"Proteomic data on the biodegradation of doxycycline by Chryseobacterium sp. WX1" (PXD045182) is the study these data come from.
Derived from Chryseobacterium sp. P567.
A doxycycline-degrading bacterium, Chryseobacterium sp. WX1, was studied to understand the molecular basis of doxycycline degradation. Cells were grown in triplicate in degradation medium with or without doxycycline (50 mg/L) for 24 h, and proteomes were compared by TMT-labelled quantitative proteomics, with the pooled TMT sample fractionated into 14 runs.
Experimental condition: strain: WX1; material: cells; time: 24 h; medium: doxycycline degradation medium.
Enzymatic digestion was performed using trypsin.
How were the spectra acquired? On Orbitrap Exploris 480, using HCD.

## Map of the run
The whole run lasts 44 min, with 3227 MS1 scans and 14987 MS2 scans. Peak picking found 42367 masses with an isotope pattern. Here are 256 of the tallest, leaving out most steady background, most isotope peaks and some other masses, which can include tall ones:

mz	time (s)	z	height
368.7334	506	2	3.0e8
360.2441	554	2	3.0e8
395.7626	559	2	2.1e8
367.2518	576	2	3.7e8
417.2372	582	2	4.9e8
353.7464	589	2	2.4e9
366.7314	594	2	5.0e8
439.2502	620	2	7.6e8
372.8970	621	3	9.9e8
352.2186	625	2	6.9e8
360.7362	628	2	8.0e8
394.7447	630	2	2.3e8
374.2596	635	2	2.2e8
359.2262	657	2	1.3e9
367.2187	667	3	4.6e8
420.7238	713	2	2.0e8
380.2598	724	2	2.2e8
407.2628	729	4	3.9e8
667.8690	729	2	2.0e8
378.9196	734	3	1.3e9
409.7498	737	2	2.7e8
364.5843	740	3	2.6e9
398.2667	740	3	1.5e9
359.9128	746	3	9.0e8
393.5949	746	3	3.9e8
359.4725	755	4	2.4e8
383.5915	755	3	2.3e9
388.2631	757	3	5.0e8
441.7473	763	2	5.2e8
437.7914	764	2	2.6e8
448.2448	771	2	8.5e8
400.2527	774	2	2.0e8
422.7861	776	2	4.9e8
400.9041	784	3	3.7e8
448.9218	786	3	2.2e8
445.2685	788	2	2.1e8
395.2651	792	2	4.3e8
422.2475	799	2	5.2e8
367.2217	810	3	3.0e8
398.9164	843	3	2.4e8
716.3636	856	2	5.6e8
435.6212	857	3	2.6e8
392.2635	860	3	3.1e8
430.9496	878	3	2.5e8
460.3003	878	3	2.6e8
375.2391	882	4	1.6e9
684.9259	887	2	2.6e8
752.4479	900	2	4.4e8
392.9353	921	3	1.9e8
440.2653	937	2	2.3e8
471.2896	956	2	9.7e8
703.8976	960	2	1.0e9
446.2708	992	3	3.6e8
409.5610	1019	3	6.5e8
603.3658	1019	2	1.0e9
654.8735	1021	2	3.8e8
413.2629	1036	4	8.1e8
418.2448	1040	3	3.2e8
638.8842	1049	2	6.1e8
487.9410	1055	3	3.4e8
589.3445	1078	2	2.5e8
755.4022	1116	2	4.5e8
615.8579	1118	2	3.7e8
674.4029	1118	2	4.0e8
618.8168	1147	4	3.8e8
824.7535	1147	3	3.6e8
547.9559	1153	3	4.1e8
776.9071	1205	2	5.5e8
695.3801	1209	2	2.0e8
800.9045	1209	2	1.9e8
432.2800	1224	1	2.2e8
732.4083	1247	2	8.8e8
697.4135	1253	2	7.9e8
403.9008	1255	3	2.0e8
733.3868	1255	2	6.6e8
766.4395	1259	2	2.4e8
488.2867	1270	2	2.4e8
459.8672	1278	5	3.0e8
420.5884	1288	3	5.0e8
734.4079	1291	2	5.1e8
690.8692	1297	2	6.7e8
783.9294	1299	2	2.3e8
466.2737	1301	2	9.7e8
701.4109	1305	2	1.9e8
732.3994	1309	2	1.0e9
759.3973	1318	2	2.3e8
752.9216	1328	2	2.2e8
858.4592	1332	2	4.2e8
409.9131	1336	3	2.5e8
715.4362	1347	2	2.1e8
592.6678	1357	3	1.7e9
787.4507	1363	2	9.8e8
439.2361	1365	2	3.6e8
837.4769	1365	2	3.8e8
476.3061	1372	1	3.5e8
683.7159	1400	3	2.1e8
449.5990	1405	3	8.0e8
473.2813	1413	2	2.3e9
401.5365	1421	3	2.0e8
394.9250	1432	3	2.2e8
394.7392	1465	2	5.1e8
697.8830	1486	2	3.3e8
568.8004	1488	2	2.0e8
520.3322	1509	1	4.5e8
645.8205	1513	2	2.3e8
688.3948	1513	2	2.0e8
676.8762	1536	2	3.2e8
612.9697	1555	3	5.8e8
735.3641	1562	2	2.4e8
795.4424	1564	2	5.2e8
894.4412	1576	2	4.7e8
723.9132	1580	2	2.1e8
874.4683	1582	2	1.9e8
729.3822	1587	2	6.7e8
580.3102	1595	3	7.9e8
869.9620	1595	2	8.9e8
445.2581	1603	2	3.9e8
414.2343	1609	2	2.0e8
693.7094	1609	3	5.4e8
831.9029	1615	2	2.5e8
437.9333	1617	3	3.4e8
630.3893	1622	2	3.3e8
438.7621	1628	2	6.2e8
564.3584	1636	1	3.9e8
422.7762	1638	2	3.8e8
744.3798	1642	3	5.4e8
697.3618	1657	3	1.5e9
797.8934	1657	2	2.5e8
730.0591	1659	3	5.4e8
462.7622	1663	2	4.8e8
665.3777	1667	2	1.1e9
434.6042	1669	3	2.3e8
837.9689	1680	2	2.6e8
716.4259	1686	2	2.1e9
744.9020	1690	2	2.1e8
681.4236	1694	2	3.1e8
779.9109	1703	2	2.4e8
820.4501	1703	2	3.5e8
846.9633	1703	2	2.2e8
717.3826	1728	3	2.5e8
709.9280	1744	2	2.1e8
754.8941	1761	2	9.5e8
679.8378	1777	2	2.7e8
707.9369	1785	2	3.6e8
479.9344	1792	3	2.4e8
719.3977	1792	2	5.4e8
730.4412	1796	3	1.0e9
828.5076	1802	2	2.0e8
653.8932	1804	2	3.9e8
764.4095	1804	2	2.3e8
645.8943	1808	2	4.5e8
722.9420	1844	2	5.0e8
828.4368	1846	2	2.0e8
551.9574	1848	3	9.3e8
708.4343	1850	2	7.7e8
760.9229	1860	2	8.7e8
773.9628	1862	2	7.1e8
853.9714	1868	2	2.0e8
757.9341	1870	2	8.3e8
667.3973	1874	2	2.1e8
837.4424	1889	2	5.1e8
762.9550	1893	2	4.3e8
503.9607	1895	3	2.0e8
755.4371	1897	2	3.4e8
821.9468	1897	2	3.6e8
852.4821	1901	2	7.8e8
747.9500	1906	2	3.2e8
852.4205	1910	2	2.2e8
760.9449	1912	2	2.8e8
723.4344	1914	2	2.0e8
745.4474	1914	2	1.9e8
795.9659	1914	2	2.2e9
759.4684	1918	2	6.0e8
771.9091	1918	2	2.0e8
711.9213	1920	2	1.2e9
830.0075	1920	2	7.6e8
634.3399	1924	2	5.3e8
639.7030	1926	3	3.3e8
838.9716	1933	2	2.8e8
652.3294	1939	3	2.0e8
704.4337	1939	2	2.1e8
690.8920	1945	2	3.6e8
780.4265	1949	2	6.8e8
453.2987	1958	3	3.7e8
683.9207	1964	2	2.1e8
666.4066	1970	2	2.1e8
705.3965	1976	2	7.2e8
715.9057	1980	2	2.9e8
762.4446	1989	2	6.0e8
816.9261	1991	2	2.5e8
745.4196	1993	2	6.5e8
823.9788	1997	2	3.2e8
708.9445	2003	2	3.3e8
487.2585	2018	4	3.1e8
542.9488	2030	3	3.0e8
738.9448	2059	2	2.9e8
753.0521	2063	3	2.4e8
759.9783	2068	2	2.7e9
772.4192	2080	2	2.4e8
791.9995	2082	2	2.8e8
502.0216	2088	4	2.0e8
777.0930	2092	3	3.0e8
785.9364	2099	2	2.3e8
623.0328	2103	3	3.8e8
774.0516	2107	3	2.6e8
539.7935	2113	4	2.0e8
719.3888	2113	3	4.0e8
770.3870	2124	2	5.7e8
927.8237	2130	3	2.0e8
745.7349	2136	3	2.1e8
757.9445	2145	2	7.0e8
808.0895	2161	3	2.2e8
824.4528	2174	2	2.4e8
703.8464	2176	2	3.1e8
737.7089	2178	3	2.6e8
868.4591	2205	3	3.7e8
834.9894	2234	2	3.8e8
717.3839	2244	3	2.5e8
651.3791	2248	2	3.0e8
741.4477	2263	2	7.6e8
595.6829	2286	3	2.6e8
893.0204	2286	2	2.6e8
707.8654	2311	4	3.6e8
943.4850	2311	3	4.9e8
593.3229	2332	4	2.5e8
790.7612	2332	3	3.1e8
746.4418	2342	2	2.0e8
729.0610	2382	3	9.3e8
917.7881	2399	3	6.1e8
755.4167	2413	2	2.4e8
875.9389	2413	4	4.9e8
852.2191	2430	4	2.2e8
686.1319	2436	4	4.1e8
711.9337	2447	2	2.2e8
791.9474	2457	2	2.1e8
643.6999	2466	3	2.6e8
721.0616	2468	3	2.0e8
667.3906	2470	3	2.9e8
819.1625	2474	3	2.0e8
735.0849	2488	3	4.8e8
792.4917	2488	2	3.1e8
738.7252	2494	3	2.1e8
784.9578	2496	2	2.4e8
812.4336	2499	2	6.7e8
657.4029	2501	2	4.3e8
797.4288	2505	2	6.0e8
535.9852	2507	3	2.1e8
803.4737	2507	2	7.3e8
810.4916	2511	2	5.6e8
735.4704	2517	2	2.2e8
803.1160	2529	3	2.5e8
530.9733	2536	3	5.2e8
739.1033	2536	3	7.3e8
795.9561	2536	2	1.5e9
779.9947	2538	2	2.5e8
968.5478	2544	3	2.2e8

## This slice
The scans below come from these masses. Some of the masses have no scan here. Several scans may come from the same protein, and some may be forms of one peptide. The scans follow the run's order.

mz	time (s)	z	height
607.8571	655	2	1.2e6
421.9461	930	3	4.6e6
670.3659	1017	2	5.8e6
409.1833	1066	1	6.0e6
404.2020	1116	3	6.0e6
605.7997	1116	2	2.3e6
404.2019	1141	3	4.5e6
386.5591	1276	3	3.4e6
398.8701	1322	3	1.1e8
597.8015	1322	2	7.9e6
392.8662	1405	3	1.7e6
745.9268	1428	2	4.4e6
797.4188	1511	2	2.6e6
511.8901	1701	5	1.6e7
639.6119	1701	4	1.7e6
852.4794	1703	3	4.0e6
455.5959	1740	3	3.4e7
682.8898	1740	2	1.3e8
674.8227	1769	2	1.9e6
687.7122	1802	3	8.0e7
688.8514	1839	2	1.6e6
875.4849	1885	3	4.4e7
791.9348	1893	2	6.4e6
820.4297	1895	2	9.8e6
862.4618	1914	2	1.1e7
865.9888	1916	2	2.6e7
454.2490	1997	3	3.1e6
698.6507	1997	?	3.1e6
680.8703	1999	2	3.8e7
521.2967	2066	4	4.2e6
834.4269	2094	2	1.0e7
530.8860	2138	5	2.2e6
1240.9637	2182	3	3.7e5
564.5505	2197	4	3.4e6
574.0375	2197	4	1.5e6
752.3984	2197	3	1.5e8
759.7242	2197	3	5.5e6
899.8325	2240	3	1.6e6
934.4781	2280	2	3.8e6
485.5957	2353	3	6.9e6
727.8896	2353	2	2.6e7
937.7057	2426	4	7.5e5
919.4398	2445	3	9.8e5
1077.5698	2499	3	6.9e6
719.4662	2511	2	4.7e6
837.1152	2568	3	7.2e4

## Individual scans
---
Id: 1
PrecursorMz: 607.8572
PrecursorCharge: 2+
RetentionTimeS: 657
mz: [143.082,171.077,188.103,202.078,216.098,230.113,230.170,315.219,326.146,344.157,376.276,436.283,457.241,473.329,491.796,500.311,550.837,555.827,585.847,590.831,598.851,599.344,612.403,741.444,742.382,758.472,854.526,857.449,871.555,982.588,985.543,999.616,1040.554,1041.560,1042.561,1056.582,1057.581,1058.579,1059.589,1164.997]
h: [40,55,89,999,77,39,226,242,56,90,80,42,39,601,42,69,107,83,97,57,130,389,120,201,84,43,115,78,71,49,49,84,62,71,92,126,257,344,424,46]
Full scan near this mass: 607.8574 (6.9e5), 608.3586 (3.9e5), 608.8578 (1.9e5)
Leading candidate: NTQLERPK(+229.16), 99%
Ions assigned:
ion	m/z
a2	188.103
b2	216.098
TQ internal	230.113
intact tag	230.170
b3-H2O	326.146
b3	344.157
y1	376.276
y5++	436.283
b4	457.241
y2	473.329
y6-NH3++	491.796
y6++	500.311
y7++	550.837
precursor-H2O++	598.851
precursor-NH3++	599.344
y3-NH3	612.403
y4-NH3	741.444
b6	742.382
y4	758.472
y5-NH3	854.526
y5	871.555
y6-NH3	982.588
y6	999.616

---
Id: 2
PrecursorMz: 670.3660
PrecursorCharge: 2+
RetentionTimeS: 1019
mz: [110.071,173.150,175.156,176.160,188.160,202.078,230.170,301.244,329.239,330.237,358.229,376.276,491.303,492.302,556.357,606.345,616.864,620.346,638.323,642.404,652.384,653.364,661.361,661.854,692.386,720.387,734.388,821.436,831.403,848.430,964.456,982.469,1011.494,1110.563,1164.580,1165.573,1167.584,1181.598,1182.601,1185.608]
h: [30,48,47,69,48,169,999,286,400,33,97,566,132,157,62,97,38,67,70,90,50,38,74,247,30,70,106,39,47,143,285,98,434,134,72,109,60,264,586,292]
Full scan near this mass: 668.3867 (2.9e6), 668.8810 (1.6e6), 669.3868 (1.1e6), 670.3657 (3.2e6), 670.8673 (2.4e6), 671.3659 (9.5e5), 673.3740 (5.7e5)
Leading candidate: (+229.16)-VYNNEDK(+229.16), 90%
Ions assigned:
ion	m/z
intact tag	230.170
a1	301.244
b1	329.239
y1	376.276
y2	491.303
b2	492.302
b3	606.345
y3	620.346
precursor-H2O++	661.361
precursor-NH3++	661.854
b4	720.387
y4	734.388
y5	848.430
b6	964.456
y6	1011.494

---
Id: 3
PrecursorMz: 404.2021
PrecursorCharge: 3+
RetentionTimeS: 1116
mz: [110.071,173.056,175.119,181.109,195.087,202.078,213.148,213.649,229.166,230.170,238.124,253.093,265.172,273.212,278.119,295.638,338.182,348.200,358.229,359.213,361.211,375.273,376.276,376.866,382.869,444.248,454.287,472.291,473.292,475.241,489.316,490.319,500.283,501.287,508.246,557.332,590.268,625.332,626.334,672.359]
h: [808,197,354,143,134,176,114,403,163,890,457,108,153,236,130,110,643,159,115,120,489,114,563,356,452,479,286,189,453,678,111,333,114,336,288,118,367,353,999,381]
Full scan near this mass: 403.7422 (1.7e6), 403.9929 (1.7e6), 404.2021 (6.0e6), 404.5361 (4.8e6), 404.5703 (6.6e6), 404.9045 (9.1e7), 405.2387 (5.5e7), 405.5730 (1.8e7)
Leading candidate: (+229.16)-MM(+15.99)LDHYR, 99%
Ions assigned:
ion	m/z
immonium H	110.071
y1	175.119
intact tag	230.170
y3++	238.124
y4++	295.638
y2	338.182
b1	361.211
precursor-CH4SO+++	382.869
b2-CH4SO	444.248
y3	475.241
b2	508.246
b3-CH4SO	557.332
y4	590.268
b4-CH4SO	672.359

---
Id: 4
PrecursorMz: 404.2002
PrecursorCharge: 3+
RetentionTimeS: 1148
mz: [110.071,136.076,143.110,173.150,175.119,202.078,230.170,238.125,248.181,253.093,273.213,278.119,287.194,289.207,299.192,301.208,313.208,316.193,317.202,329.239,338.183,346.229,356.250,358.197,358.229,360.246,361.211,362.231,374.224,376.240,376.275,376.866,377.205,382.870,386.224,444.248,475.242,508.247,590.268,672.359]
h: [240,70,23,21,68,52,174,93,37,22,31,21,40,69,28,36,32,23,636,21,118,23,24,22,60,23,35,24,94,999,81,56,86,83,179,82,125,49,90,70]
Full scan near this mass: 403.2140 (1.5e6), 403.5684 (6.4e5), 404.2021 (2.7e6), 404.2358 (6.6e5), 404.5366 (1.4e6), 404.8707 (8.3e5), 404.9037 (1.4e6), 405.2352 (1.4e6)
The same precursor as scan 3. A modification may sit on another residue here, which would move the fragments between the two sites. Shared peaks include scan 3's b2, y1, y2, y3, y3++ and y4.
Leading candidate: (+229.16)-M(+15.99)MLDHYR, 65%; alternatively (+229.16)-MM(+15.99)LDHYR, 35%
Positional isomers that this scan does not fully resolve.
Ions assigned, assuming the first:
ion	m/z
immonium H	110.071
immonium Y	136.076
y1	175.119
intact tag	230.170
y3++	238.125
y2	338.183
b1	377.205
precursor-CH4SO+++	382.870
b2-CH4SO	444.248
y3	475.242
b2	508.247
y4	590.268
b4-CH4SO	672.359

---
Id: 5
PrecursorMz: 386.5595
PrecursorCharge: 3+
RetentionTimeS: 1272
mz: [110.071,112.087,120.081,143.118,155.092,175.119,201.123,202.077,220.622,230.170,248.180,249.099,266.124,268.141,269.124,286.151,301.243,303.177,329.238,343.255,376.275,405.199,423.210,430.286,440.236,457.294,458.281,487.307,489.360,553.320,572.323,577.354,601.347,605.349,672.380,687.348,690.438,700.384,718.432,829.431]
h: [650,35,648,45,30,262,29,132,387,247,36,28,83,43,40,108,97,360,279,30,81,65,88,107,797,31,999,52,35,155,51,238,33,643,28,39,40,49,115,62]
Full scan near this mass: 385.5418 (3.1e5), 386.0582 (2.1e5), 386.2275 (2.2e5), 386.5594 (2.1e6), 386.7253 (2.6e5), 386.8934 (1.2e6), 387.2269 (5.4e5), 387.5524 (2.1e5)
Leading candidate: (+229.16)-VEFIHQR, 99%
Ions assigned:
ion	m/z
immonium H	110.071
immonium R-NH3	112.087
immonium F	120.081
y1	175.119
y3++	220.622
intact tag	230.170
HQ internal	266.124
y2-NH3	286.151
a1	301.243
y2	303.177
b1	329.238
y3-NH3	423.210
a2	430.286
y3	440.236
b2	458.281
y4	553.320
a3	577.354
b3	605.349
a4	690.438
y5	700.384
b4	718.432
y6	829.431

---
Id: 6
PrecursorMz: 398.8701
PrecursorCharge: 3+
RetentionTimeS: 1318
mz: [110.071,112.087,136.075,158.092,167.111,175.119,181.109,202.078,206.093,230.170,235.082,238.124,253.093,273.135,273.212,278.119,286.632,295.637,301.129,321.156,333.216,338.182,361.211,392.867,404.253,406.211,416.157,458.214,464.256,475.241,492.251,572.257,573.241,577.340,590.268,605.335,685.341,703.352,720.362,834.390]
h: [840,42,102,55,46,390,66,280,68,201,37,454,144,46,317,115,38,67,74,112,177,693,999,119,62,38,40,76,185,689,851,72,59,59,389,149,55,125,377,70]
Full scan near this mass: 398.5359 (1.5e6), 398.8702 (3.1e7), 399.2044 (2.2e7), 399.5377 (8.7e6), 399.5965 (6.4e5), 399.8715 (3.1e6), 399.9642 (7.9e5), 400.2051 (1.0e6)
Compared with scan 3, the neutral mass is about 16.00 Da lighter. The peaks in common include scan 3's b1, y1, y2, y3, y3++, y4 and y4++. Shifted by that mass: that scan's b2 to 492.251.
Leading candidate: (+229.16)-MMLDHYR, 99%
Ions assigned:
ion	m/z
immonium H	110.071
immonium R-NH3	112.087
immonium Y	136.075
y1-NH3	158.092
y1	175.119
intact tag	230.170
y3++	238.124
DH internal	253.093
HY-CO internal	273.135
y4-H2O++	286.632
y4++	295.637
HY internal	301.129
y2-NH3	321.156
a1	333.216
y2	338.182
b1	361.211
precursor-H2O+++	392.867
DHY internal	416.157
y3-NH3	458.214
a2	464.256
y3	475.241
b2	492.251
y4-H2O	572.257
y4-NH3	573.241
a3	577.340
y4	590.268
b3	605.335
y5-H2O	685.341
y5	703.352
b4	720.362
y6	834.390

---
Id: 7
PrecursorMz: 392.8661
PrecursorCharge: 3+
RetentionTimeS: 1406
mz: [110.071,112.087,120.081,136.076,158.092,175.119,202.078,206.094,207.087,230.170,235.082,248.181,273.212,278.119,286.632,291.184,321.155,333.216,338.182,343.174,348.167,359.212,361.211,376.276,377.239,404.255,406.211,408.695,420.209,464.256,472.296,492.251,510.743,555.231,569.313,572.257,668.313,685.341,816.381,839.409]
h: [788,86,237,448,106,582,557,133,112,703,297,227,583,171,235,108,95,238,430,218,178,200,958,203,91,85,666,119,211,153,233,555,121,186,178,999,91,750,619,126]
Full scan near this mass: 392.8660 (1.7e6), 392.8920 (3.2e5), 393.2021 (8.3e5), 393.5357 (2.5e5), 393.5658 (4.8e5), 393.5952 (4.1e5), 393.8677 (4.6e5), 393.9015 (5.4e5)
Against scan 6, this peptide measures about 18.01 Da lighter. Recurring here: that scan's b1, b2, y1 and y2. Shifted by that mass, divided by the ion's charge: scan 6's y4 to 572.257, y4++ to 286.632, y5 to 685.341, y6 to 816.381.
Leading candidate: (+229.16)-MMLD(-18.01)HYR, 85%
Ions assigned:
ion	m/z
immonium H	110.071
immonium R-NH3	112.087
immonium Y	136.076
y1-NH3	158.092
y1	175.119
D(-18.01)H-CO internal	207.087
intact tag	230.170
D(-18.01)H internal	235.082
y4-NH3++	278.119
y4++	286.632
y2-NH3	321.155
a1	333.216
y2	338.182
y5++	343.174
LD(-18.01)H internal	348.167
b1	361.211
y6++	408.695
b5++	420.209
a2	464.256
b2	492.251
y4-NH3	555.231
y4	572.257
y5-NH3	668.313
y5	685.341
y6	816.381
b5	839.409

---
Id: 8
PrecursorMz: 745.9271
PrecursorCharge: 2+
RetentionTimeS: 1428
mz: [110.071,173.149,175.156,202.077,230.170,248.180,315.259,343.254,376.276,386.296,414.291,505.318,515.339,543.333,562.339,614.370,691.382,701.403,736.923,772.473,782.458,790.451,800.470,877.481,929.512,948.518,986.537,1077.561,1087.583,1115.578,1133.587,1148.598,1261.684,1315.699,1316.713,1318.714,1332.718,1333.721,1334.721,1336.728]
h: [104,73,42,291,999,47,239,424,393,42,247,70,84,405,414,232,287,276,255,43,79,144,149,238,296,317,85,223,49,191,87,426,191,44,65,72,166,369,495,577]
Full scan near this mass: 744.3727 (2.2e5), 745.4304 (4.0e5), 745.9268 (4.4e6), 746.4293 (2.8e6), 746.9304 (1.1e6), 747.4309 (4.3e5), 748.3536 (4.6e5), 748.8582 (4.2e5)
Leading candidate: (+229.16)-LAEASVEGEK(+229.16), 99%
Ions assigned:
ion	m/z
intact tag	230.170
a1	315.259
b1	343.254
y1	376.276
a2	386.296
b2	414.291
y2	505.318
a3	515.339
b3	543.333
y3	562.339
b4	614.370
y4	691.382
b5	701.403
precursor-H2O++	736.923
a6	772.473
b6-H2O	782.458
y5	790.451
b6	800.470
y6	877.481
b7	929.512
y7	948.518
b8	986.537
y8	1077.561
a9	1087.583
b9	1115.578
y9	1148.598

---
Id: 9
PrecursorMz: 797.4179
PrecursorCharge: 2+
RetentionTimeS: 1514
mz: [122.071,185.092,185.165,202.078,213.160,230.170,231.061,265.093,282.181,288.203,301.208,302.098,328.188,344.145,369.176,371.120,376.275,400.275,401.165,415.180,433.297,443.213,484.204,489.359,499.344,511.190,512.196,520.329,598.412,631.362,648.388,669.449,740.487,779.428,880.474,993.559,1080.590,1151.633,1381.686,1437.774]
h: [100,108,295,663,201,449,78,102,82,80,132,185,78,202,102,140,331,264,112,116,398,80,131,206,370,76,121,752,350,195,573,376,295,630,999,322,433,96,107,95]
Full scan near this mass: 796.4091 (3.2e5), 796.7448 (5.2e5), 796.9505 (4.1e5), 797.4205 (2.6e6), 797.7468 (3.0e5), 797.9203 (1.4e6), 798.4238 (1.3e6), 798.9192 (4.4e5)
Leading candidate: VLDDASLTMQSGK(+229.16), 80%; alternatively VLDDASITMQSGK(+229.16), 15%
The I/L forms fit the peaks equally well.
Ions assigned, assuming the first:
ion	m/z
a2	185.165
b2	213.160
intact tag	230.170
DD internal	231.061
DDA internal	302.098
b3	328.188
LDD internal	344.145
y1	376.275
LDDA internal	415.180
y2	433.297
b4	443.213
y3	520.329
y4-NH3	631.362
y4	648.388
y5	779.428
y6	880.474
y7	993.559
y8	1080.590
y9	1151.633
y11	1381.686

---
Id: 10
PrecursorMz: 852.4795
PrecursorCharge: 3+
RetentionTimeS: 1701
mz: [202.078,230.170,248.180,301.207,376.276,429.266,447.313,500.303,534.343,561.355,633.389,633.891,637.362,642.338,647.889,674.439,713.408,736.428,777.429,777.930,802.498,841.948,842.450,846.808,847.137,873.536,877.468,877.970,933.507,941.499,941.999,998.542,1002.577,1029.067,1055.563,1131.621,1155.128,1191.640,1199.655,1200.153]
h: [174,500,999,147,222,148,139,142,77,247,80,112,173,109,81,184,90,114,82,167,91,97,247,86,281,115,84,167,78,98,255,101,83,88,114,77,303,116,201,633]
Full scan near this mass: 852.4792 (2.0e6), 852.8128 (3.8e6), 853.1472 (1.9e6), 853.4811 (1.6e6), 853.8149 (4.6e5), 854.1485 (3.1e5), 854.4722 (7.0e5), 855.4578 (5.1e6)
Leading candidate: (+229.16)-TRAQAHVQGIMEEAQLNAK(+229.16) selected as M+2, 85%
Ions assigned:
ion	m/z
intact tag	230.170
y1	376.276
y2	447.313
y3	561.355
y4	674.439
y5	802.498
y6	873.536
y7	1002.577
y8	1131.621

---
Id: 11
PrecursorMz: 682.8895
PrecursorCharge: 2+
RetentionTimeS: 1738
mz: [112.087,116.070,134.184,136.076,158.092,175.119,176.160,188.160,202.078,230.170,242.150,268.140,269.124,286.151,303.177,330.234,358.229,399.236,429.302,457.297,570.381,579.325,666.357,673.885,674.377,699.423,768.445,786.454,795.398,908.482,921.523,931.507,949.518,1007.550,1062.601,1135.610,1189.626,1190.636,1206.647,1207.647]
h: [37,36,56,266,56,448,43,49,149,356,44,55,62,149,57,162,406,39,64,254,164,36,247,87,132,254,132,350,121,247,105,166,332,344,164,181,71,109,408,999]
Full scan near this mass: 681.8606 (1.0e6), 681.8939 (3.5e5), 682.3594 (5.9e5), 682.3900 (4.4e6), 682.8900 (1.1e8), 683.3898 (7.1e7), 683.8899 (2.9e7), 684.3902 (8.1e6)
Leading candidate: (+229.16)-QVLESYIQR, 99%
Ions assigned:
ion	m/z
immonium R-NH3	112.087
immonium Y	136.076
y1-NH3	158.092
y1	175.119
intact tag	230.170
IQ internal	242.150
y2-NH3	286.151
y2	303.177
a1	330.234
b1	358.229
y3-NH3	399.236
a2	429.302
b2	457.297
b3	570.381
y4	579.325
y5	666.357
precursor-H2O++	673.885
precursor-NH3++	674.377
b4	699.423
b5-H2O	768.445
b5	786.454
y6	795.398
y7	908.482
a6	921.523
b6-H2O	931.507
b6	949.518
y8	1007.550
b7	1062.601

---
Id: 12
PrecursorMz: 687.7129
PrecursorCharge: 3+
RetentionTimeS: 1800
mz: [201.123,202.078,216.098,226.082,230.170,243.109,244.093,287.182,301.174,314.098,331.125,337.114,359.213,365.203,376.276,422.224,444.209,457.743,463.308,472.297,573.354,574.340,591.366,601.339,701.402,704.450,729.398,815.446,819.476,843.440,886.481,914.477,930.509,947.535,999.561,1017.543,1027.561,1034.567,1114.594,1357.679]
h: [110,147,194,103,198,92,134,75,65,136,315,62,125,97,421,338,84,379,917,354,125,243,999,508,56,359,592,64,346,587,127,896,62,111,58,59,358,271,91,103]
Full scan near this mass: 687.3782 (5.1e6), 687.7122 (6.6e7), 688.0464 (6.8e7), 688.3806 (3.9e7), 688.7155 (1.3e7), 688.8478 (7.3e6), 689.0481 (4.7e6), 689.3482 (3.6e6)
Leading candidate: (+229.16)-QDEVVNLNTGLDASK(+229.16), 80%
Ions assigned:
ion	m/z
intact tag	230.170
y1	376.276
y2	463.308
y6	819.476
a6	886.481
b6	914.477
a7	999.561
y8-NH3	1017.543
b7	1027.561
y8	1034.567

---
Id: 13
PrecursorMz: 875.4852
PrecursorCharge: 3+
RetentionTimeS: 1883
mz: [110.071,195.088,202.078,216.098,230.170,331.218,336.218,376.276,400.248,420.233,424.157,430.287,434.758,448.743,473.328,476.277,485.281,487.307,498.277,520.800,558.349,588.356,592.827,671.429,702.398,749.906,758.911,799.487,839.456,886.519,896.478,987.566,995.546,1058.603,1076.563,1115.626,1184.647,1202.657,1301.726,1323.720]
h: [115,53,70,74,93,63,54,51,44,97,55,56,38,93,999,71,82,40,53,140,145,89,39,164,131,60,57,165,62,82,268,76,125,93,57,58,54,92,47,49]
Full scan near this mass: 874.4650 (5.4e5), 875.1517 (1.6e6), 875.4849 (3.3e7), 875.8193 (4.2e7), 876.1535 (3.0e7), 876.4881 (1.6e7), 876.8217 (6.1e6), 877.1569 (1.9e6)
Leading candidate: (+229.16)-TVGALQSTAGSVNTLVGHNDPK(+229.16), 99%
Ions assigned:
ion	m/z
immonium H	110.071
GH internal	195.088
QS internal	216.098
intact tag	230.170
b1	331.218
y1	376.276
y5++	420.233
GHND internal	424.157
b2	430.287
y6++	448.743
y2	473.328
b3	487.307
y7++	498.277
b4	558.349
y3	588.356
b5	671.429
y4	702.398
b6	799.487
y5	839.456
b7	886.519
y6	896.478
b8	987.566
y7	995.546
b9	1058.603
b20++	1076.563
b10	1115.626
b11-H2O	1184.647
b11	1202.657
b12	1301.726
y10	1323.720

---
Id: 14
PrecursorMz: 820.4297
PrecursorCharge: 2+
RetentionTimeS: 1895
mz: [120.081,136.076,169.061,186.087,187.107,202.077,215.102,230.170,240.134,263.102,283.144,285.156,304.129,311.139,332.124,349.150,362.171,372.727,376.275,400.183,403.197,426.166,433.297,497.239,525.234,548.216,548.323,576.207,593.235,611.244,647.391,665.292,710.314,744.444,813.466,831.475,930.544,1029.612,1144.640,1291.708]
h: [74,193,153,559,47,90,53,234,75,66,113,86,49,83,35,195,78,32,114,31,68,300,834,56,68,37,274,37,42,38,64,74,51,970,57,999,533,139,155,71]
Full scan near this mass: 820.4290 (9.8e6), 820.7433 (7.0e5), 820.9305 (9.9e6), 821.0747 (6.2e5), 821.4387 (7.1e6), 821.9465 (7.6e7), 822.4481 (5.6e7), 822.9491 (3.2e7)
Leading candidate: GQYFDVVSPVDGK(+229.16), 99%
Ions assigned:
ion	m/z
immonium F	120.081
immonium Y	136.076
b2-NH3	169.061
b2	186.087
VS internal	187.107
DV internal	215.102
intact tag	230.170
FD internal	263.102
YF-CO internal	283.144
YF internal	311.139
b3-NH3	332.124
b3	349.150
FDV internal	362.171
y1	376.275
YFD internal	426.166
y2	433.297
YFDV internal	525.234
y3	548.323
b5-H2O	593.235
b5	611.244
y4	647.391
b6	710.314
y5	744.444
y6-H2O	813.466
y6	831.475
y7	930.544
y8	1029.612
y9	1144.640
y10	1291.708

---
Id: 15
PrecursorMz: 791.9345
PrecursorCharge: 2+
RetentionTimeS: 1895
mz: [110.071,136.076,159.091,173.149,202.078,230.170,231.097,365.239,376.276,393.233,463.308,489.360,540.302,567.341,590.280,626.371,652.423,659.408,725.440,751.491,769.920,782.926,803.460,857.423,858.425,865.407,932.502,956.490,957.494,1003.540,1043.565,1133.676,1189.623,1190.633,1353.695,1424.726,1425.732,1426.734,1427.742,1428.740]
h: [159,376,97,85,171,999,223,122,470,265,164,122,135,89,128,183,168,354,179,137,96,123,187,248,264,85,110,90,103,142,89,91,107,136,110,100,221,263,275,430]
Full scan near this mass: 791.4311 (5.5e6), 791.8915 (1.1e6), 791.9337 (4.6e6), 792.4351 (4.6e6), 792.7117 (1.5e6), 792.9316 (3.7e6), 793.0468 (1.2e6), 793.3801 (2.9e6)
Leading candidate: (+229.16)-YWAEGSPWK(+229.16) selected as M+1, 80%
Ions assigned:
ion	m/z
immonium Y	136.076
immonium W	159.091
intact tag	230.170
a1	365.239
y1	376.276
b1	393.233
y3	659.408
y5	803.460
y6	932.502
y7	1003.540
y8	1189.623
y8 isotope	1190.633

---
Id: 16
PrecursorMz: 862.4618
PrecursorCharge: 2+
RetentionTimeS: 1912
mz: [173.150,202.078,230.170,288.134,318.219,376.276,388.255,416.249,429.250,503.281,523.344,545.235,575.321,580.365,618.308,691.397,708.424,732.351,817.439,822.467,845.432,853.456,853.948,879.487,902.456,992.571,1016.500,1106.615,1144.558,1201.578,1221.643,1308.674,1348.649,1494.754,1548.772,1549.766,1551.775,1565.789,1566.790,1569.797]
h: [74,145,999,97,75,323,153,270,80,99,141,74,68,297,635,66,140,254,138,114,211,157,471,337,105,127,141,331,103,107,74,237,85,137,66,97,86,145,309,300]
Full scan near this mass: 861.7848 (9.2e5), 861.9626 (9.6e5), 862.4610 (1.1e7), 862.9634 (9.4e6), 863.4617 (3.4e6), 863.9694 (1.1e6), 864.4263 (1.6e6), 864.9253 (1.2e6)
Leading candidate: (+229.16)-WSDNLGNQGFK(+229.16), 99%
Ions assigned:
ion	m/z
intact tag	230.170
y1	376.276
a1	388.255
b1	416.249
b2	503.281
y2	523.344
y3	580.365
b3	618.308
y4-NH3	691.397
y4	708.424
b4	732.351
a5	817.439
y5	822.467
b5	845.432
precursor-H2O++	853.456
precursor-NH3++	853.948
y6	879.487
b6	902.456
y7	992.571
b7	1016.500
y8	1106.615
b8	1144.558
b9	1201.578
y9	1221.643
y10	1308.674
b10	1348.649

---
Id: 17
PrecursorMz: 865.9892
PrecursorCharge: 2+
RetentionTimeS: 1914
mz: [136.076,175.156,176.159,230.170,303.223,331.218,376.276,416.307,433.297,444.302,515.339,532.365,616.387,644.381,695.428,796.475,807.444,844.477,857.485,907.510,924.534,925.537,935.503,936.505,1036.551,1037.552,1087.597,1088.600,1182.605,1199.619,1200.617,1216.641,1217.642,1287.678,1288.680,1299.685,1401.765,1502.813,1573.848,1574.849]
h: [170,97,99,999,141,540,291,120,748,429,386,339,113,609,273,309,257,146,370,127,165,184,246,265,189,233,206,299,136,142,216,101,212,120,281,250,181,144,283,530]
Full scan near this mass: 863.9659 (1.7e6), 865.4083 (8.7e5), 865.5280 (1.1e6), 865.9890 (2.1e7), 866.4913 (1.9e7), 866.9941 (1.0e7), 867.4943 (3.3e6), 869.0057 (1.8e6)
Leading candidate: (+229.16)-TLAEYQTYVGK(+229.16), 99%
Ions assigned:
ion	m/z
immonium Y	136.076
intact tag	230.170
a1	303.223
b1	331.218
y1	376.276
a2	416.307
y2	433.297
b2	444.302
b3	515.339
y3	532.365
a4	616.387
b4	644.381
y4	695.428
y5	796.475
b5	807.444
y6-NH3	907.510
y6	924.534
y6 isotope	925.537
b6	935.503
b6 isotope	936.505
b7	1036.551
b7 isotope	1037.552
y7	1087.597
b8	1199.619
y8	1216.641
y9	1287.678

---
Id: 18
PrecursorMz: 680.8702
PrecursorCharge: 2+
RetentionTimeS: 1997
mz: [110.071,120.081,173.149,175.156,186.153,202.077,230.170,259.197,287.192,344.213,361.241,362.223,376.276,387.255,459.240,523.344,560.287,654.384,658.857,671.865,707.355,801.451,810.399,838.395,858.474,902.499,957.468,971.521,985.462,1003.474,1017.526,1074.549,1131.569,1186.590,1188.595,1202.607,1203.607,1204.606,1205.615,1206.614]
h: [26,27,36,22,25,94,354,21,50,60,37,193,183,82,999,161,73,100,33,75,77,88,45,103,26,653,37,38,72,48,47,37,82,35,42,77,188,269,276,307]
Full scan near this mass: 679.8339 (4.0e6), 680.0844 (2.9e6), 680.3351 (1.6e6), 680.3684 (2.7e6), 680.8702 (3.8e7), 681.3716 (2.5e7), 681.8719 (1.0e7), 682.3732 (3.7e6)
Leading candidate: (+229.16)-GGN(+0.98)TFMFK(+229.16), 99%
Ions assigned:
ion	m/z
immonium F	120.081
intact tag	230.170
a1	259.197
b1	287.192
b2	344.213
y1	376.276
b3	459.240
y2	523.344
b4	560.287
y3	654.384
precursor-H2O++	671.865
b5	707.355
y4	801.451
a6	810.399
b6	838.395
y5	902.499
a7	957.468
b7	985.462
y6	1017.526
y7	1074.549

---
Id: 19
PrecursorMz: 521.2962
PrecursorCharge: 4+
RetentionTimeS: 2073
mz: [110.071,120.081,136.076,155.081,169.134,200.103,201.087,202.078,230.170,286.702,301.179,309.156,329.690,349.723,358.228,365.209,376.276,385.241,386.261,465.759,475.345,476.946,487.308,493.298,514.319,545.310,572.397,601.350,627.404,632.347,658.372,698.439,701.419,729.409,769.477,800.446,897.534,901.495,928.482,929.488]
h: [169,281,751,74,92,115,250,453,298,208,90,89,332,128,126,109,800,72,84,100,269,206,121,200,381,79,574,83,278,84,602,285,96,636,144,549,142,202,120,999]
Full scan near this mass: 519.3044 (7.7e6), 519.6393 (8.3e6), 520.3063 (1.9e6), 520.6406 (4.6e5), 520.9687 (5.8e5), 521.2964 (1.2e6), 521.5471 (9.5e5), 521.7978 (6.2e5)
Leading candidate: (+229.16)-VGQLAAQYSAYEPVK(+229.16), 99%
Ions assigned:
ion	m/z
immonium Y	136.076
intact tag	230.170
y3++	286.702
y1	376.276
b2	386.261
y2	475.345
b3	514.319
y3	572.397
b4	627.404
b5	698.439
b6	769.477
b7	897.534

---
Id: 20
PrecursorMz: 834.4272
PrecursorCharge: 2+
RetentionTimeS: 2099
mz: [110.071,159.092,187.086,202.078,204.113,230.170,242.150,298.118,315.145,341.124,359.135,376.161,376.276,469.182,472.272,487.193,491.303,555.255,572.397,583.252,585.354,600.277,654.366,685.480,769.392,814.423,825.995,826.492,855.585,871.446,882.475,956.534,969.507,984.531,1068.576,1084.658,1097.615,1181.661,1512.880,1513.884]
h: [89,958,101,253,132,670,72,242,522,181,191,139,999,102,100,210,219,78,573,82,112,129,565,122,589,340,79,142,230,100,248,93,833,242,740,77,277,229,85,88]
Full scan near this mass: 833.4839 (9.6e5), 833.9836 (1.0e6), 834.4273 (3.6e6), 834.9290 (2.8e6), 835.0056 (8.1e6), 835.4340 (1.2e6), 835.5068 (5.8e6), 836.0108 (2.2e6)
Leading candidate: GDWQIVSIDYDK(+229.16), 99%
Ions assigned:
ion	m/z
immonium W	159.092
intact tag	230.170
QI internal	242.150
WQ internal	315.145
b3-H2O	341.124
b3	359.135
y1	376.276
b4-H2O	469.182
b4	487.193
y2	491.303
b5-NH3	583.252
b5	600.277
y3	654.366
y4	769.392
y5	882.475
y6	969.507
y7	1068.576
y8	1181.661

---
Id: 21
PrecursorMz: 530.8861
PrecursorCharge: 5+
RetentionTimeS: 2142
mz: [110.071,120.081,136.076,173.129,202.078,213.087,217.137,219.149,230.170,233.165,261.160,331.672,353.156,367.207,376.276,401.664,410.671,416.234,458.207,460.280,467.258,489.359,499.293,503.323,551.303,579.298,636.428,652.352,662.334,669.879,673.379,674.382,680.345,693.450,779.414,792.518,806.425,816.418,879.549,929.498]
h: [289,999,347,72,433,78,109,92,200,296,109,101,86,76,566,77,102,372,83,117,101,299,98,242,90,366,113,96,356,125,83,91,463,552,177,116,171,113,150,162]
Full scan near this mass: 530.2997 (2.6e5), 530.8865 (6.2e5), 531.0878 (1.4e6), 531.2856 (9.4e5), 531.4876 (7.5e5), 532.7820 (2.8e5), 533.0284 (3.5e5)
Leading candidate: (+229.16)-GEYTVFLSADHGGAHSVGFLK(+229.16), 99%
Ions assigned:
ion	m/z
immonium H	110.071
immonium F	120.081
immonium Y	136.076
intact tag	230.170
FL-CO internal	233.165
FL internal	261.160
GAHS internal	353.156
y1	376.276
b2	416.234
y2	489.359
a3	551.303
b3	579.298
y3	636.428
a4	652.352
b4-H2O	662.334
y11++	669.879
b4	680.345
y4	693.450
b5	779.414
y5	792.518
y14++	806.425
y6	879.549

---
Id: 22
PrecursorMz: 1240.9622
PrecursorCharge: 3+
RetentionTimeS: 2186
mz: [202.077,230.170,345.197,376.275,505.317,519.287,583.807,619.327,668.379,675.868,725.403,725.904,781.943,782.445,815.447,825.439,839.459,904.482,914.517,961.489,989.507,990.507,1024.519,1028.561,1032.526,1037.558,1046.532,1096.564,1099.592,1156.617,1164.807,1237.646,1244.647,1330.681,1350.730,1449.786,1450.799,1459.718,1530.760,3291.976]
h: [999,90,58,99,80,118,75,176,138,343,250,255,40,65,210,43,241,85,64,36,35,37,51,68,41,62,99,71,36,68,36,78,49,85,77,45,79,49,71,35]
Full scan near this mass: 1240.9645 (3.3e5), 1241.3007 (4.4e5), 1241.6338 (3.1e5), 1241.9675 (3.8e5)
Leading candidate: (+229.16)-DK(+229.16)GYDEALVLDENGNVAESSGANVFYEK(+229.16), 99%
Ions assigned:
ion	m/z
intact tag	230.170
b1	345.197
y1	376.275
y2	505.317
b5++	519.287
b6++	583.807
b7++	619.327
y3	668.379
b8++	675.868
b9++	725.403
b9++ isotope	725.904
b10++	781.943
b10++ isotope	782.445
y4	815.447
b11++	839.459
y5	914.517
b14++	989.507
y6	1028.561
b5	1037.558
b15++	1046.532
y7	1099.592
y8	1156.617
b7	1237.646
y10	1330.681
b8	1350.730
b9	1449.786
b9 isotope	1450.799
y11	1459.718
y12	1530.760

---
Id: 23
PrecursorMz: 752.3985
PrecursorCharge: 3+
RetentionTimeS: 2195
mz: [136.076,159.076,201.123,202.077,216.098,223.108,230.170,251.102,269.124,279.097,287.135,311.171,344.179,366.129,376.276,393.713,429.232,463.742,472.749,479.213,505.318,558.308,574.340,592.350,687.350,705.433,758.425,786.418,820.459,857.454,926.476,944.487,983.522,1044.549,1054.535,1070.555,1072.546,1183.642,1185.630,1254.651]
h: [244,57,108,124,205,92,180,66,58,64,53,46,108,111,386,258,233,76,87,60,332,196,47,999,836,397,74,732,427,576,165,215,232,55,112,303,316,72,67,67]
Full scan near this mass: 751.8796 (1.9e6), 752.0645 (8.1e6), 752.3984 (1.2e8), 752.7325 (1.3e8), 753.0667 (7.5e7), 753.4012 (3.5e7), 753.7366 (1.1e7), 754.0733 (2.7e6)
Leading candidate: (+229.16)-VNDEVASQLSYDISEK(+229.16), 99%
Ions assigned:
ion	m/z
immonium Y	136.076
AS internal	159.076
LS internal	201.123
SQ internal	216.098
SY-CO internal	223.108
intact tag	230.170
SY internal	251.102
ASQ-H2O internal	269.124
YD internal	279.097
ASQ internal	287.135
SYD internal	366.129
y1	376.276
LSYD internal	479.213
y2	505.318
b3	558.308
y3-H2O	574.340
y3	592.350
b4	687.350
y4	705.433
a5	758.425
b5	786.418
y5	820.459
b6	857.454
b7-H2O	926.476
b7	944.487
y6	983.522
a8	1044.549
b8-H2O	1054.535
y7	1070.555
b8	1072.546
y8	1183.642
b9	1185.630
b10-H2O	1254.651

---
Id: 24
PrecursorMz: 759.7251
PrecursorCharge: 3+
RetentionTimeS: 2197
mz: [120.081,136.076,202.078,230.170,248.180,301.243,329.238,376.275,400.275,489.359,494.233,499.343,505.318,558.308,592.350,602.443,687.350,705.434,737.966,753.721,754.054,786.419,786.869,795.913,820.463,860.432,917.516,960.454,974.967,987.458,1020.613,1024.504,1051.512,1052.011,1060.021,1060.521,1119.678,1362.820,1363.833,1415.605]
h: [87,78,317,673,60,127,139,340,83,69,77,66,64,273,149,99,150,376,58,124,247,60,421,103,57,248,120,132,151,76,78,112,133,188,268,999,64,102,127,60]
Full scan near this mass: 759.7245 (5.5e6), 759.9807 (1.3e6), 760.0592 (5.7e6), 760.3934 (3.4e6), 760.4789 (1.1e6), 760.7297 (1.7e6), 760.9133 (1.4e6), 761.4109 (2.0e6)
Compared with scan 23, this peptide measures about 21.98 Da heavier. Shared peaks include scan 23's b3, b4, b5, y1, y2, y3 and y4.
Leading candidate: (+229.16)-VNDEVASQLSYDISEK(+229.16) with a sodium ion in place of a proton (+21.982 Da) (unlocalised), 90%
Ions assigned:
ion	m/z
immonium Y	136.076
intact tag	230.170
a1	301.243
b1	329.238
y1	376.275
y2	505.318
b3	558.308
y3	592.350
b4	687.350
y4	705.434
precursor-H2O+++	753.721
precursor-NH3+++	754.054
b5	786.419
y12++	795.913
y13++	860.432
y15++	974.967

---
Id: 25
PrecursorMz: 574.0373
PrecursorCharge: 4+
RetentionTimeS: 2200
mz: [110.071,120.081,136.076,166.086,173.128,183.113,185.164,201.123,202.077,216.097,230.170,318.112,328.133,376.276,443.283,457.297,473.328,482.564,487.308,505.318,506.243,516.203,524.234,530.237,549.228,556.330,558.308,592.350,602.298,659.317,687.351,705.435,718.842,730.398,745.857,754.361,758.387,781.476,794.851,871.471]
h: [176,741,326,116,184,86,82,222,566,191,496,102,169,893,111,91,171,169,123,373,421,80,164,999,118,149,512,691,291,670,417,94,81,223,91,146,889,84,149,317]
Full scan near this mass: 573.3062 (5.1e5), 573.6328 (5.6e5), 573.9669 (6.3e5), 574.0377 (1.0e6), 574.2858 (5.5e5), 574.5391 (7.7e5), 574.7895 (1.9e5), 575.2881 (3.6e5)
Compared with scan 23, this peptide measures about 37.95 Da heavier. Shared peaks include scan 23's b3, b4, y1, y2, y3 and y4.
Leading candidate: (+229.16)-VNDEVASQLSYDISEK(+229.16) and a calcium ion in place of two protons (+37.947 Da), position not fixed by the fragments, 90%
Ions assigned:
ion	m/z
immonium Y	136.076
intact tag	230.170
y1	376.276
b2	443.283
y2-H2O	487.308
y2	505.318
b3	558.308
y3	592.350
y8-H2O++	602.298
b4	687.351
y4	705.435
y10++	718.842
y11++	754.361

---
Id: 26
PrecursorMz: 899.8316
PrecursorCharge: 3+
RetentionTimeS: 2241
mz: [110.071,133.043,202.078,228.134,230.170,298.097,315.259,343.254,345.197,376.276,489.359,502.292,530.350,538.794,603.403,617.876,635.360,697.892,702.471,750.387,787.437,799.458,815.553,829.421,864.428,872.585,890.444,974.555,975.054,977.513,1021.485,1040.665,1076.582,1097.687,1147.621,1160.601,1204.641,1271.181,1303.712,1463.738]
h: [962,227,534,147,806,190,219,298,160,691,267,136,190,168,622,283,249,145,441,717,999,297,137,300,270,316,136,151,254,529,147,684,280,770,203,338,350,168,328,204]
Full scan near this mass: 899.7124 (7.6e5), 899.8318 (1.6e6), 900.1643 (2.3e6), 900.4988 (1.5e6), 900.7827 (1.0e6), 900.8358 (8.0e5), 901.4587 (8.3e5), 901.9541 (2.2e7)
Leading candidate: (+229.16)-IYEN(+0.98)GGIVAGVC(+57.02)HGPAGLVNIK(+229.16), 99%
Ions assigned:
ion	m/z
immonium H	110.071
immonium C(cam)	133.043
NI internal	228.134
intact tag	230.170
C(+57.02)H internal	298.097
a1	315.259
b1	343.254
y1	376.276
y2	489.359
y3	603.403
y10++	617.876
b3	635.360
y11++	697.892
y4	702.471
b4	750.387
y5	815.553
b14++	829.421
b6	864.428
y18++	974.555
y18++ isotope	975.054
b7	977.513
y8	1040.665
b8	1076.582
y9	1097.687
b9	1147.621
b10	1204.641
b11	1303.712
b12	1463.738

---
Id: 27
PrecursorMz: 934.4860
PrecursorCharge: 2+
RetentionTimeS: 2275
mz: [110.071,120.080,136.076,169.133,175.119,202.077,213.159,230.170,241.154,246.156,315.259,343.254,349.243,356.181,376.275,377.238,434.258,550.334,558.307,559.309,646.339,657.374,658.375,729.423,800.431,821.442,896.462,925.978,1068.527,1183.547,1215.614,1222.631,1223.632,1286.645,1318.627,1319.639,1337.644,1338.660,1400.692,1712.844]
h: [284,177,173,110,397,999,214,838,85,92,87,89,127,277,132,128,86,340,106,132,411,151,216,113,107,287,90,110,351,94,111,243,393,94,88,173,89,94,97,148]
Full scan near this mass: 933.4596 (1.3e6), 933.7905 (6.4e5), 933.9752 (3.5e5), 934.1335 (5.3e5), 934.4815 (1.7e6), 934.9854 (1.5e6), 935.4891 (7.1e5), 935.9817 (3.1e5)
Leading candidate: (+229.16)-FGPN(+0.98)SIEVEDVYIR, 55%; alternatively (+229.16)-FGPN(+0.98)SIEVEDVYLR, 25%
The I/L forms fit the peaks equally well.
Ions assigned, assuming the first:
ion	m/z
immonium F	120.080
immonium Y	136.076
y1	175.119
intact tag	230.170
a1	349.243
b1	377.238
b2	434.258
y4	550.334
b4	646.339
precursor-NH3++	925.978
y10	1222.631
b10	1318.627
y11-H2O	1319.639
y11	1337.644

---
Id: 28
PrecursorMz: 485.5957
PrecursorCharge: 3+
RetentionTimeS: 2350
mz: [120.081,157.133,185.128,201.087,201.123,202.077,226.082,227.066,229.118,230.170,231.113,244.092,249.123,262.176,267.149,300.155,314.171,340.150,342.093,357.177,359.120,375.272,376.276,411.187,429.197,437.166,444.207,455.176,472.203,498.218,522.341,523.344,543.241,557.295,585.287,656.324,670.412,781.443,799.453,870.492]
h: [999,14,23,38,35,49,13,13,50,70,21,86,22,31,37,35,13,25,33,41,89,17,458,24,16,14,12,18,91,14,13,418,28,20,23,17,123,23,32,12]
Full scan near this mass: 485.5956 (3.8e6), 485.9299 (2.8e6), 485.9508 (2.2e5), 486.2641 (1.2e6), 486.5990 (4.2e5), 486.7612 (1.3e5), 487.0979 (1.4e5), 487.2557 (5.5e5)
Leading candidate: LDQDLAEFFK(+229.16), 99%
Ions assigned:
ion	m/z
immonium F	120.081
LA-CO internal	157.133
LA internal	185.128
AE internal	201.087
a2	201.123
b2	229.118
intact tag	230.170
DQ internal	244.092
y2++	262.176
DLA internal	300.155
LAE internal	314.171
b3-NH3	340.150
b3	357.177
DQD internal	359.120
y1	376.276
DLAE internal	429.197
a4	444.207
b4-NH3	455.176
b4	472.203
y2	523.344
a5	557.295
b5	585.287
b6	656.324
y3	670.412
y4-H2O	781.443
y4	799.453
y5	870.492

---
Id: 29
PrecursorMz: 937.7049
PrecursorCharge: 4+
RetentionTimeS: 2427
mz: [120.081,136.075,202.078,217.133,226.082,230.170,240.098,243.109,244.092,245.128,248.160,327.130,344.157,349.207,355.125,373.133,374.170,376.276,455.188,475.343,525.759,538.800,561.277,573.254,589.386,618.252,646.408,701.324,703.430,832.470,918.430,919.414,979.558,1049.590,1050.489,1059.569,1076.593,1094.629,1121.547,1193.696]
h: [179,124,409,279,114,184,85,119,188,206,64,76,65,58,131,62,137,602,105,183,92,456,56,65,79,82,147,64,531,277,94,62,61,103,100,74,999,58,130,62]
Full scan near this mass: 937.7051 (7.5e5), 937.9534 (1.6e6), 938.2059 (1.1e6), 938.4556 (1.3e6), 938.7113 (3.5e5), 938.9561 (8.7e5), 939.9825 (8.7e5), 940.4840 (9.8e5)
Leading candidate: QNTAGYSLTMINQSTDQFSLEQDVPFEGGNVK(+229.16), 90%
Ions assigned:
ion	m/z
immonium F	120.081
immonium Y	136.075
PF-CO internal	217.133
b2-NH3	226.082
intact tag	230.170
b2	243.109
DQ internal	244.092
PF internal	245.128
b3-NH3	327.130
b3	344.157
EQD-H2O internal	355.125
EQD internal	373.133
PFE internal	374.170
y1	376.276
b5-NH3	455.188
y2	475.343
y8++	538.800
y3	589.386
b6-NH3	618.252
y4	646.408
y5	703.430
y6	832.470
b9-H2O	918.430
b9-NH3	919.414
y8-NH3	1059.569
y8	1076.593

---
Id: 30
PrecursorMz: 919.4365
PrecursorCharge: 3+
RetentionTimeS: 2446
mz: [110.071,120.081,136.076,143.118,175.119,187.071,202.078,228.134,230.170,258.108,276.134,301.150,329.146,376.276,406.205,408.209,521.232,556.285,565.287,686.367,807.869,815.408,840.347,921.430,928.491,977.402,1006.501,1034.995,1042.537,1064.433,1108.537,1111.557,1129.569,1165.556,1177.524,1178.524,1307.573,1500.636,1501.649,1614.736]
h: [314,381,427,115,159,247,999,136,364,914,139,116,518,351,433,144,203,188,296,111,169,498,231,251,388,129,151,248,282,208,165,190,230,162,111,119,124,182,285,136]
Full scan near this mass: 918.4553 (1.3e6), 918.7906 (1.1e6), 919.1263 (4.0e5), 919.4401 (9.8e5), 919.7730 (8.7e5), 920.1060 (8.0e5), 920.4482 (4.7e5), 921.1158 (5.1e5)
Leading candidate: ADAAVNFGGIGAVIGHEISHGFDDSGSR, 90%
Ions assigned:
ion	m/z
immonium H	110.071
immonium F	120.081
y1	175.119
b2	187.071
GGI internal	228.134
b3	258.108
a4	301.150
b4	329.146
y4	406.205
y5	521.232
y8	840.347
y9	977.402
y10	1064.433
y11	1177.524
y11 isotope	1178.524
y14	1500.636
y14 isotope	1501.649

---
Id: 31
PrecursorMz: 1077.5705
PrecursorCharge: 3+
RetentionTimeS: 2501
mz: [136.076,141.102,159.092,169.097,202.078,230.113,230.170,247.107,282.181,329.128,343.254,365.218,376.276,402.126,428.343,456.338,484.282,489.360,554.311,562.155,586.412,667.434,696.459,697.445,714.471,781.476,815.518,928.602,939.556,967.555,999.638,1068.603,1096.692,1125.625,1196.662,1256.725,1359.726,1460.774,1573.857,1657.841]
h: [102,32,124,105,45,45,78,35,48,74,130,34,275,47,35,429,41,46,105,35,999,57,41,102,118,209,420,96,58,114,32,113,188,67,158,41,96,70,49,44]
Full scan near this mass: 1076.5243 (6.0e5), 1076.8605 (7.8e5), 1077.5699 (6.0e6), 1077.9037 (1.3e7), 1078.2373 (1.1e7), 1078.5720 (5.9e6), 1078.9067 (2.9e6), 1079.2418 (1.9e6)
Leading candidate: (+229.16)-LIPNNWTGAYTLN(+0.98)GGGDC(+57.02)PAITQPIK(+229.16), 90%
Ions assigned:
ion	m/z
immonium Y	136.076
PA-CO internal	141.102
immonium W	159.092
PA internal	169.097
TQ internal	230.113
intact tag	230.170
PAI internal	282.181
C(+57.02)PA internal	329.128
b1	343.254
y1	376.276
a2	428.343
b2	456.338
y2	489.360
y3	586.412
b4	667.434
y4-H2O	696.459
y4-NH3	697.445
y4	714.471
b5	781.476
y5	815.518
y6	928.602
a6	939.556
b6	967.555
y7	999.638
b7	1068.603
y8	1096.692
b8	1125.625
b9	1196.662
y9	1256.725
b10	1359.726
b11	1460.774
b12	1573.857
y14	1657.841

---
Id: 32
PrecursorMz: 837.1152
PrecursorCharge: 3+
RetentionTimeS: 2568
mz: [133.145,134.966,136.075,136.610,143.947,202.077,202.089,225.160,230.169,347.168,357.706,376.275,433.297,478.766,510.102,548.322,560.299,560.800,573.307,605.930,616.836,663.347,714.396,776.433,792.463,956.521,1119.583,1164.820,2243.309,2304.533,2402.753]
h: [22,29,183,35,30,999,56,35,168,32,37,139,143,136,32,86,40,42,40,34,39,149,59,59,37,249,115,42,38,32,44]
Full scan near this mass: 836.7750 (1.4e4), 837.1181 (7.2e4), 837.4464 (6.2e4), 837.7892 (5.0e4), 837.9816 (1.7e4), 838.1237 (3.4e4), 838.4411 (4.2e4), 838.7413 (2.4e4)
Leading candidate: (+229.16)-IEQNLEYLATVETIDN(+0.98)GK(+229.16), 45%; alternatively (+229.16)-IEQNLEYIATVETIDN(+0.98)GK(+229.16), 45%
The I/L forms fit the peaks equally well.
Ions assigned, assuming the first:
ion	m/z
immonium Y	136.075
intact tag	230.169
y1	376.275
y2	433.297
y3	548.322
y4	663.347
b4	714.396
y5	776.433
b6	956.521
b7	1119.583

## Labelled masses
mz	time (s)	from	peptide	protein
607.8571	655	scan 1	NTQLERPK(+229.16)	Alkaline phosphatase family protein (A0A411DJM1)
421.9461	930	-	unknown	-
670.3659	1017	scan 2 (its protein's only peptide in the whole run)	(+229.16)-VYNNEDK(+229.16)	Right-handed parallel beta-helix repeat-containing protein (A0AAD0YUL1) (rests on one peptide)
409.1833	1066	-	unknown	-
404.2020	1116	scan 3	(+229.16)-MM(+15.99)LDHYR	Aldehyde dehydrogenase (A0AAD0YZX3)
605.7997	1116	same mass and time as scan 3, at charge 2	(+229.16)-MM(+15.99)LDHYR	Aldehyde dehydrogenase (A0AAD0YZX3)
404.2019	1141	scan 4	(+229.16)-M(+15.99)MLDHYR (site uncertain)	Aldehyde dehydrogenase (A0AAD0YZX3)
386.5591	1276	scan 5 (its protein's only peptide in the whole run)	(+229.16)-VEFIHQR	Uncharacterized protein (A0A4U8VU62) (rests on one peptide)
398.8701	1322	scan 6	(+229.16)-MMLDHYR	Aldehyde dehydrogenase (A0AAD0YZX3)
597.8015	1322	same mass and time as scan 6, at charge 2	(+229.16)-MMLDHYR	Aldehyde dehydrogenase (A0AAD0YZX3)
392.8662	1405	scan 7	(+229.16)-MMLD(-18.01)HYR	Aldehyde dehydrogenase (A0AAD0YZX3)
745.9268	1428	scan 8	(+229.16)-LAEASVEGEK(+229.16)	Alkaline phosphatase family protein (A0A411DJM1)
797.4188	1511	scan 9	VLDDASLTMQSGK(+229.16) (I or L uncertain)	MCE family protein (A0A411DP20)
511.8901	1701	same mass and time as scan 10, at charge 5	(+229.16)-TRAQAHVQGIMEEAQLNAK(+229.16) selected as M+2	a variant or close relative of rny
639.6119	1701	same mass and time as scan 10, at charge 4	(+229.16)-TRAQAHVQGIMEEAQLNAK(+229.16) selected as M+2	a variant or close relative of rny
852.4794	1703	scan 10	(+229.16)-TRAQAHVQGIMEEAQLNAK(+229.16) selected as M+2	a variant or close relative of rny
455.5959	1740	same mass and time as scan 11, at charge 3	(+229.16)-QVLESYIQR	rny
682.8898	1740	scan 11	(+229.16)-QVLESYIQR	rny
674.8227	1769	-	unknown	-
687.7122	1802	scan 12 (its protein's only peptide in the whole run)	(+229.16)-QDEVVNLNTGLDASK(+229.16) (uncertain)	Uncharacterized protein (A0A411DI60), if the peptide is right (rests on one peptide)
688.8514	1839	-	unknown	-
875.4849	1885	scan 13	(+229.16)-TVGALQSTAGSVNTLVGHNDPK(+229.16)	MCE family protein (A0A411DP20)
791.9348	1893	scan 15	(+229.16)-YWAEGSPWK(+229.16) selected as M+1 (uncertain)	-
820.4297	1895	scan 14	GQYFDVVSPVDGK(+229.16)	Aldehyde dehydrogenase (A0AAD0YZX3)
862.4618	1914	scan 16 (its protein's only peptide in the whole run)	(+229.16)-WSDNLGNQGFK(+229.16)	Cell surface protein (A0A411DNN1) (rests on one peptide)
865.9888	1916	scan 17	(+229.16)-TLAEYQTYVGK(+229.16)	M13 family peptidase (A0A411DQS2)
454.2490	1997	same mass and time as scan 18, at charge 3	(+229.16)-GGN(+0.98)TFMFK(+229.16)	Uncharacterized protein (A0A411DQW5)
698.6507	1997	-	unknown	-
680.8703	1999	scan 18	(+229.16)-GGN(+0.98)TFMFK(+229.16)	Uncharacterized protein (A0A411DQW5)
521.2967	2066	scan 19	(+229.16)-VGQLAAQYSAYEPVK(+229.16)	M13 family peptidase (A0A411DQS2)
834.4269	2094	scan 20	GDWQIVSIDYDK(+229.16)	Uncharacterized protein (A0A411DQW5)
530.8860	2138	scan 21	(+229.16)-GEYTVFLSADHGGAHSVGFLK(+229.16)	Alkaline phosphatase family protein (A0A411DJM1)
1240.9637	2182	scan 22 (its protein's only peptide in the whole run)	(+229.16)-DK(+229.16)GYDEALVLDENGNVAESSGANVFYEK(+229.16)	ilvE (rests on one peptide)
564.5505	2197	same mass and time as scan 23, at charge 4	(+229.16)-VNDEVASQLSYDISEK(+229.16)	rny
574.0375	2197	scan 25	(+229.16)-VNDEVASQLSYDISEK(+229.16) with a calcium ion in place of two protons (+37.947 Da); the site is not settled	rny
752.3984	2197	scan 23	(+229.16)-VNDEVASQLSYDISEK(+229.16)	rny
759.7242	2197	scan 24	(+229.16)-VNDEVASQLSYDISEK(+229.16) with a sodium ion in place of a proton (+21.982 Da) (unlocalised)	rny
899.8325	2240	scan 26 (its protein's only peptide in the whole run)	(+229.16)-IYEN(+0.98)GGIVAGVC(+57.02)HGPAGLVNIK(+229.16)	Thiamine biosynthesis protein ThiJ (A0A0N0ZUA4) (rests on one peptide)
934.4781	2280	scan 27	(+229.16)-FGPN(+0.98)SIEVEDVYIR (uncertain)	Alkaline phosphatase family protein (A0A411DJM1), if the peptide is right
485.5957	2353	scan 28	LDQDLAEFFK(+229.16)	Alkaline phosphatase family protein (A0A411DJM1)
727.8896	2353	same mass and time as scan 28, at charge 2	LDQDLAEFFK(+229.16)	Alkaline phosphatase family protein (A0A411DJM1)
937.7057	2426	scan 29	QNTAGYSLTMINQSTDQFSLEQDVPFEGGNVK(+229.16)	Uncharacterized protein (A0A411DQW5)
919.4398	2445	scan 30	ADAAVNFGGIGAVIGHEISHGFDDSGSR	M13 family peptidase (A0A411DQS2)
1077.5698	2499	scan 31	(+229.16)-LIPNNWTGAYTLN(+0.98)GGGDC(+57.02)PAITQPIK(+229.16)	Uncharacterized protein (A0A411DQW5)
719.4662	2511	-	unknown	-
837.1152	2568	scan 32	(+229.16)-IEQNLEYLATVETIDN(+0.98)GK(+229.16) (I or L uncertain)	Aldehyde dehydrogenase (A0AAD0YZX3)

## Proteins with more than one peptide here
- Scans 1, 8, 21 and 28: 4 peptides of Alkaline phosphatase family protein (EU348_04510, A0A411DJM1, Chryseobacterium indologenes). These scans cover residues 25-32, 280-289, 327-336 and 345-365 of its 548 residues. Scan 27 may belong here too.
- Scans 3, 4, 6, 7, 14 and 32: 3 peptides of Aldehyde dehydrogenase (EG352_09525, A0AAD0YZX3, Chryseobacterium indologenes). These scans cover residues 36-48, 94-111 and 486-492 of its 509 residues.
- Scans 9 and 13: 2 peptides of MCE family protein (EU348_13330, A0A411DP20, Chryseobacterium indologenes). These scans cover residues 187-208 and 212-224 of its 316 residues.
- Scans 10, 11, 23, 24 and 25: 3 peptides of Ribonuclease Y (rny, A0A411DLU8, Chryseobacterium indologenes) or of its close relatives.
- Scans 17, 19 and 30: 3 peptides of M13 family peptidase (EU348_16575, A0A411DQS2, Chryseobacterium indologenes). These scans cover residues 215-225, 519-546 and 569-583 of its 698 residues.
- Scans 18, 20, 29 and 31: 4 peptides of Uncharacterized protein (EU348_16825, A0A411DQW5, Chryseobacterium indologenes). These scans cover residues 40-51, 74-99, 104-111 and 121-152 of its 163 residues.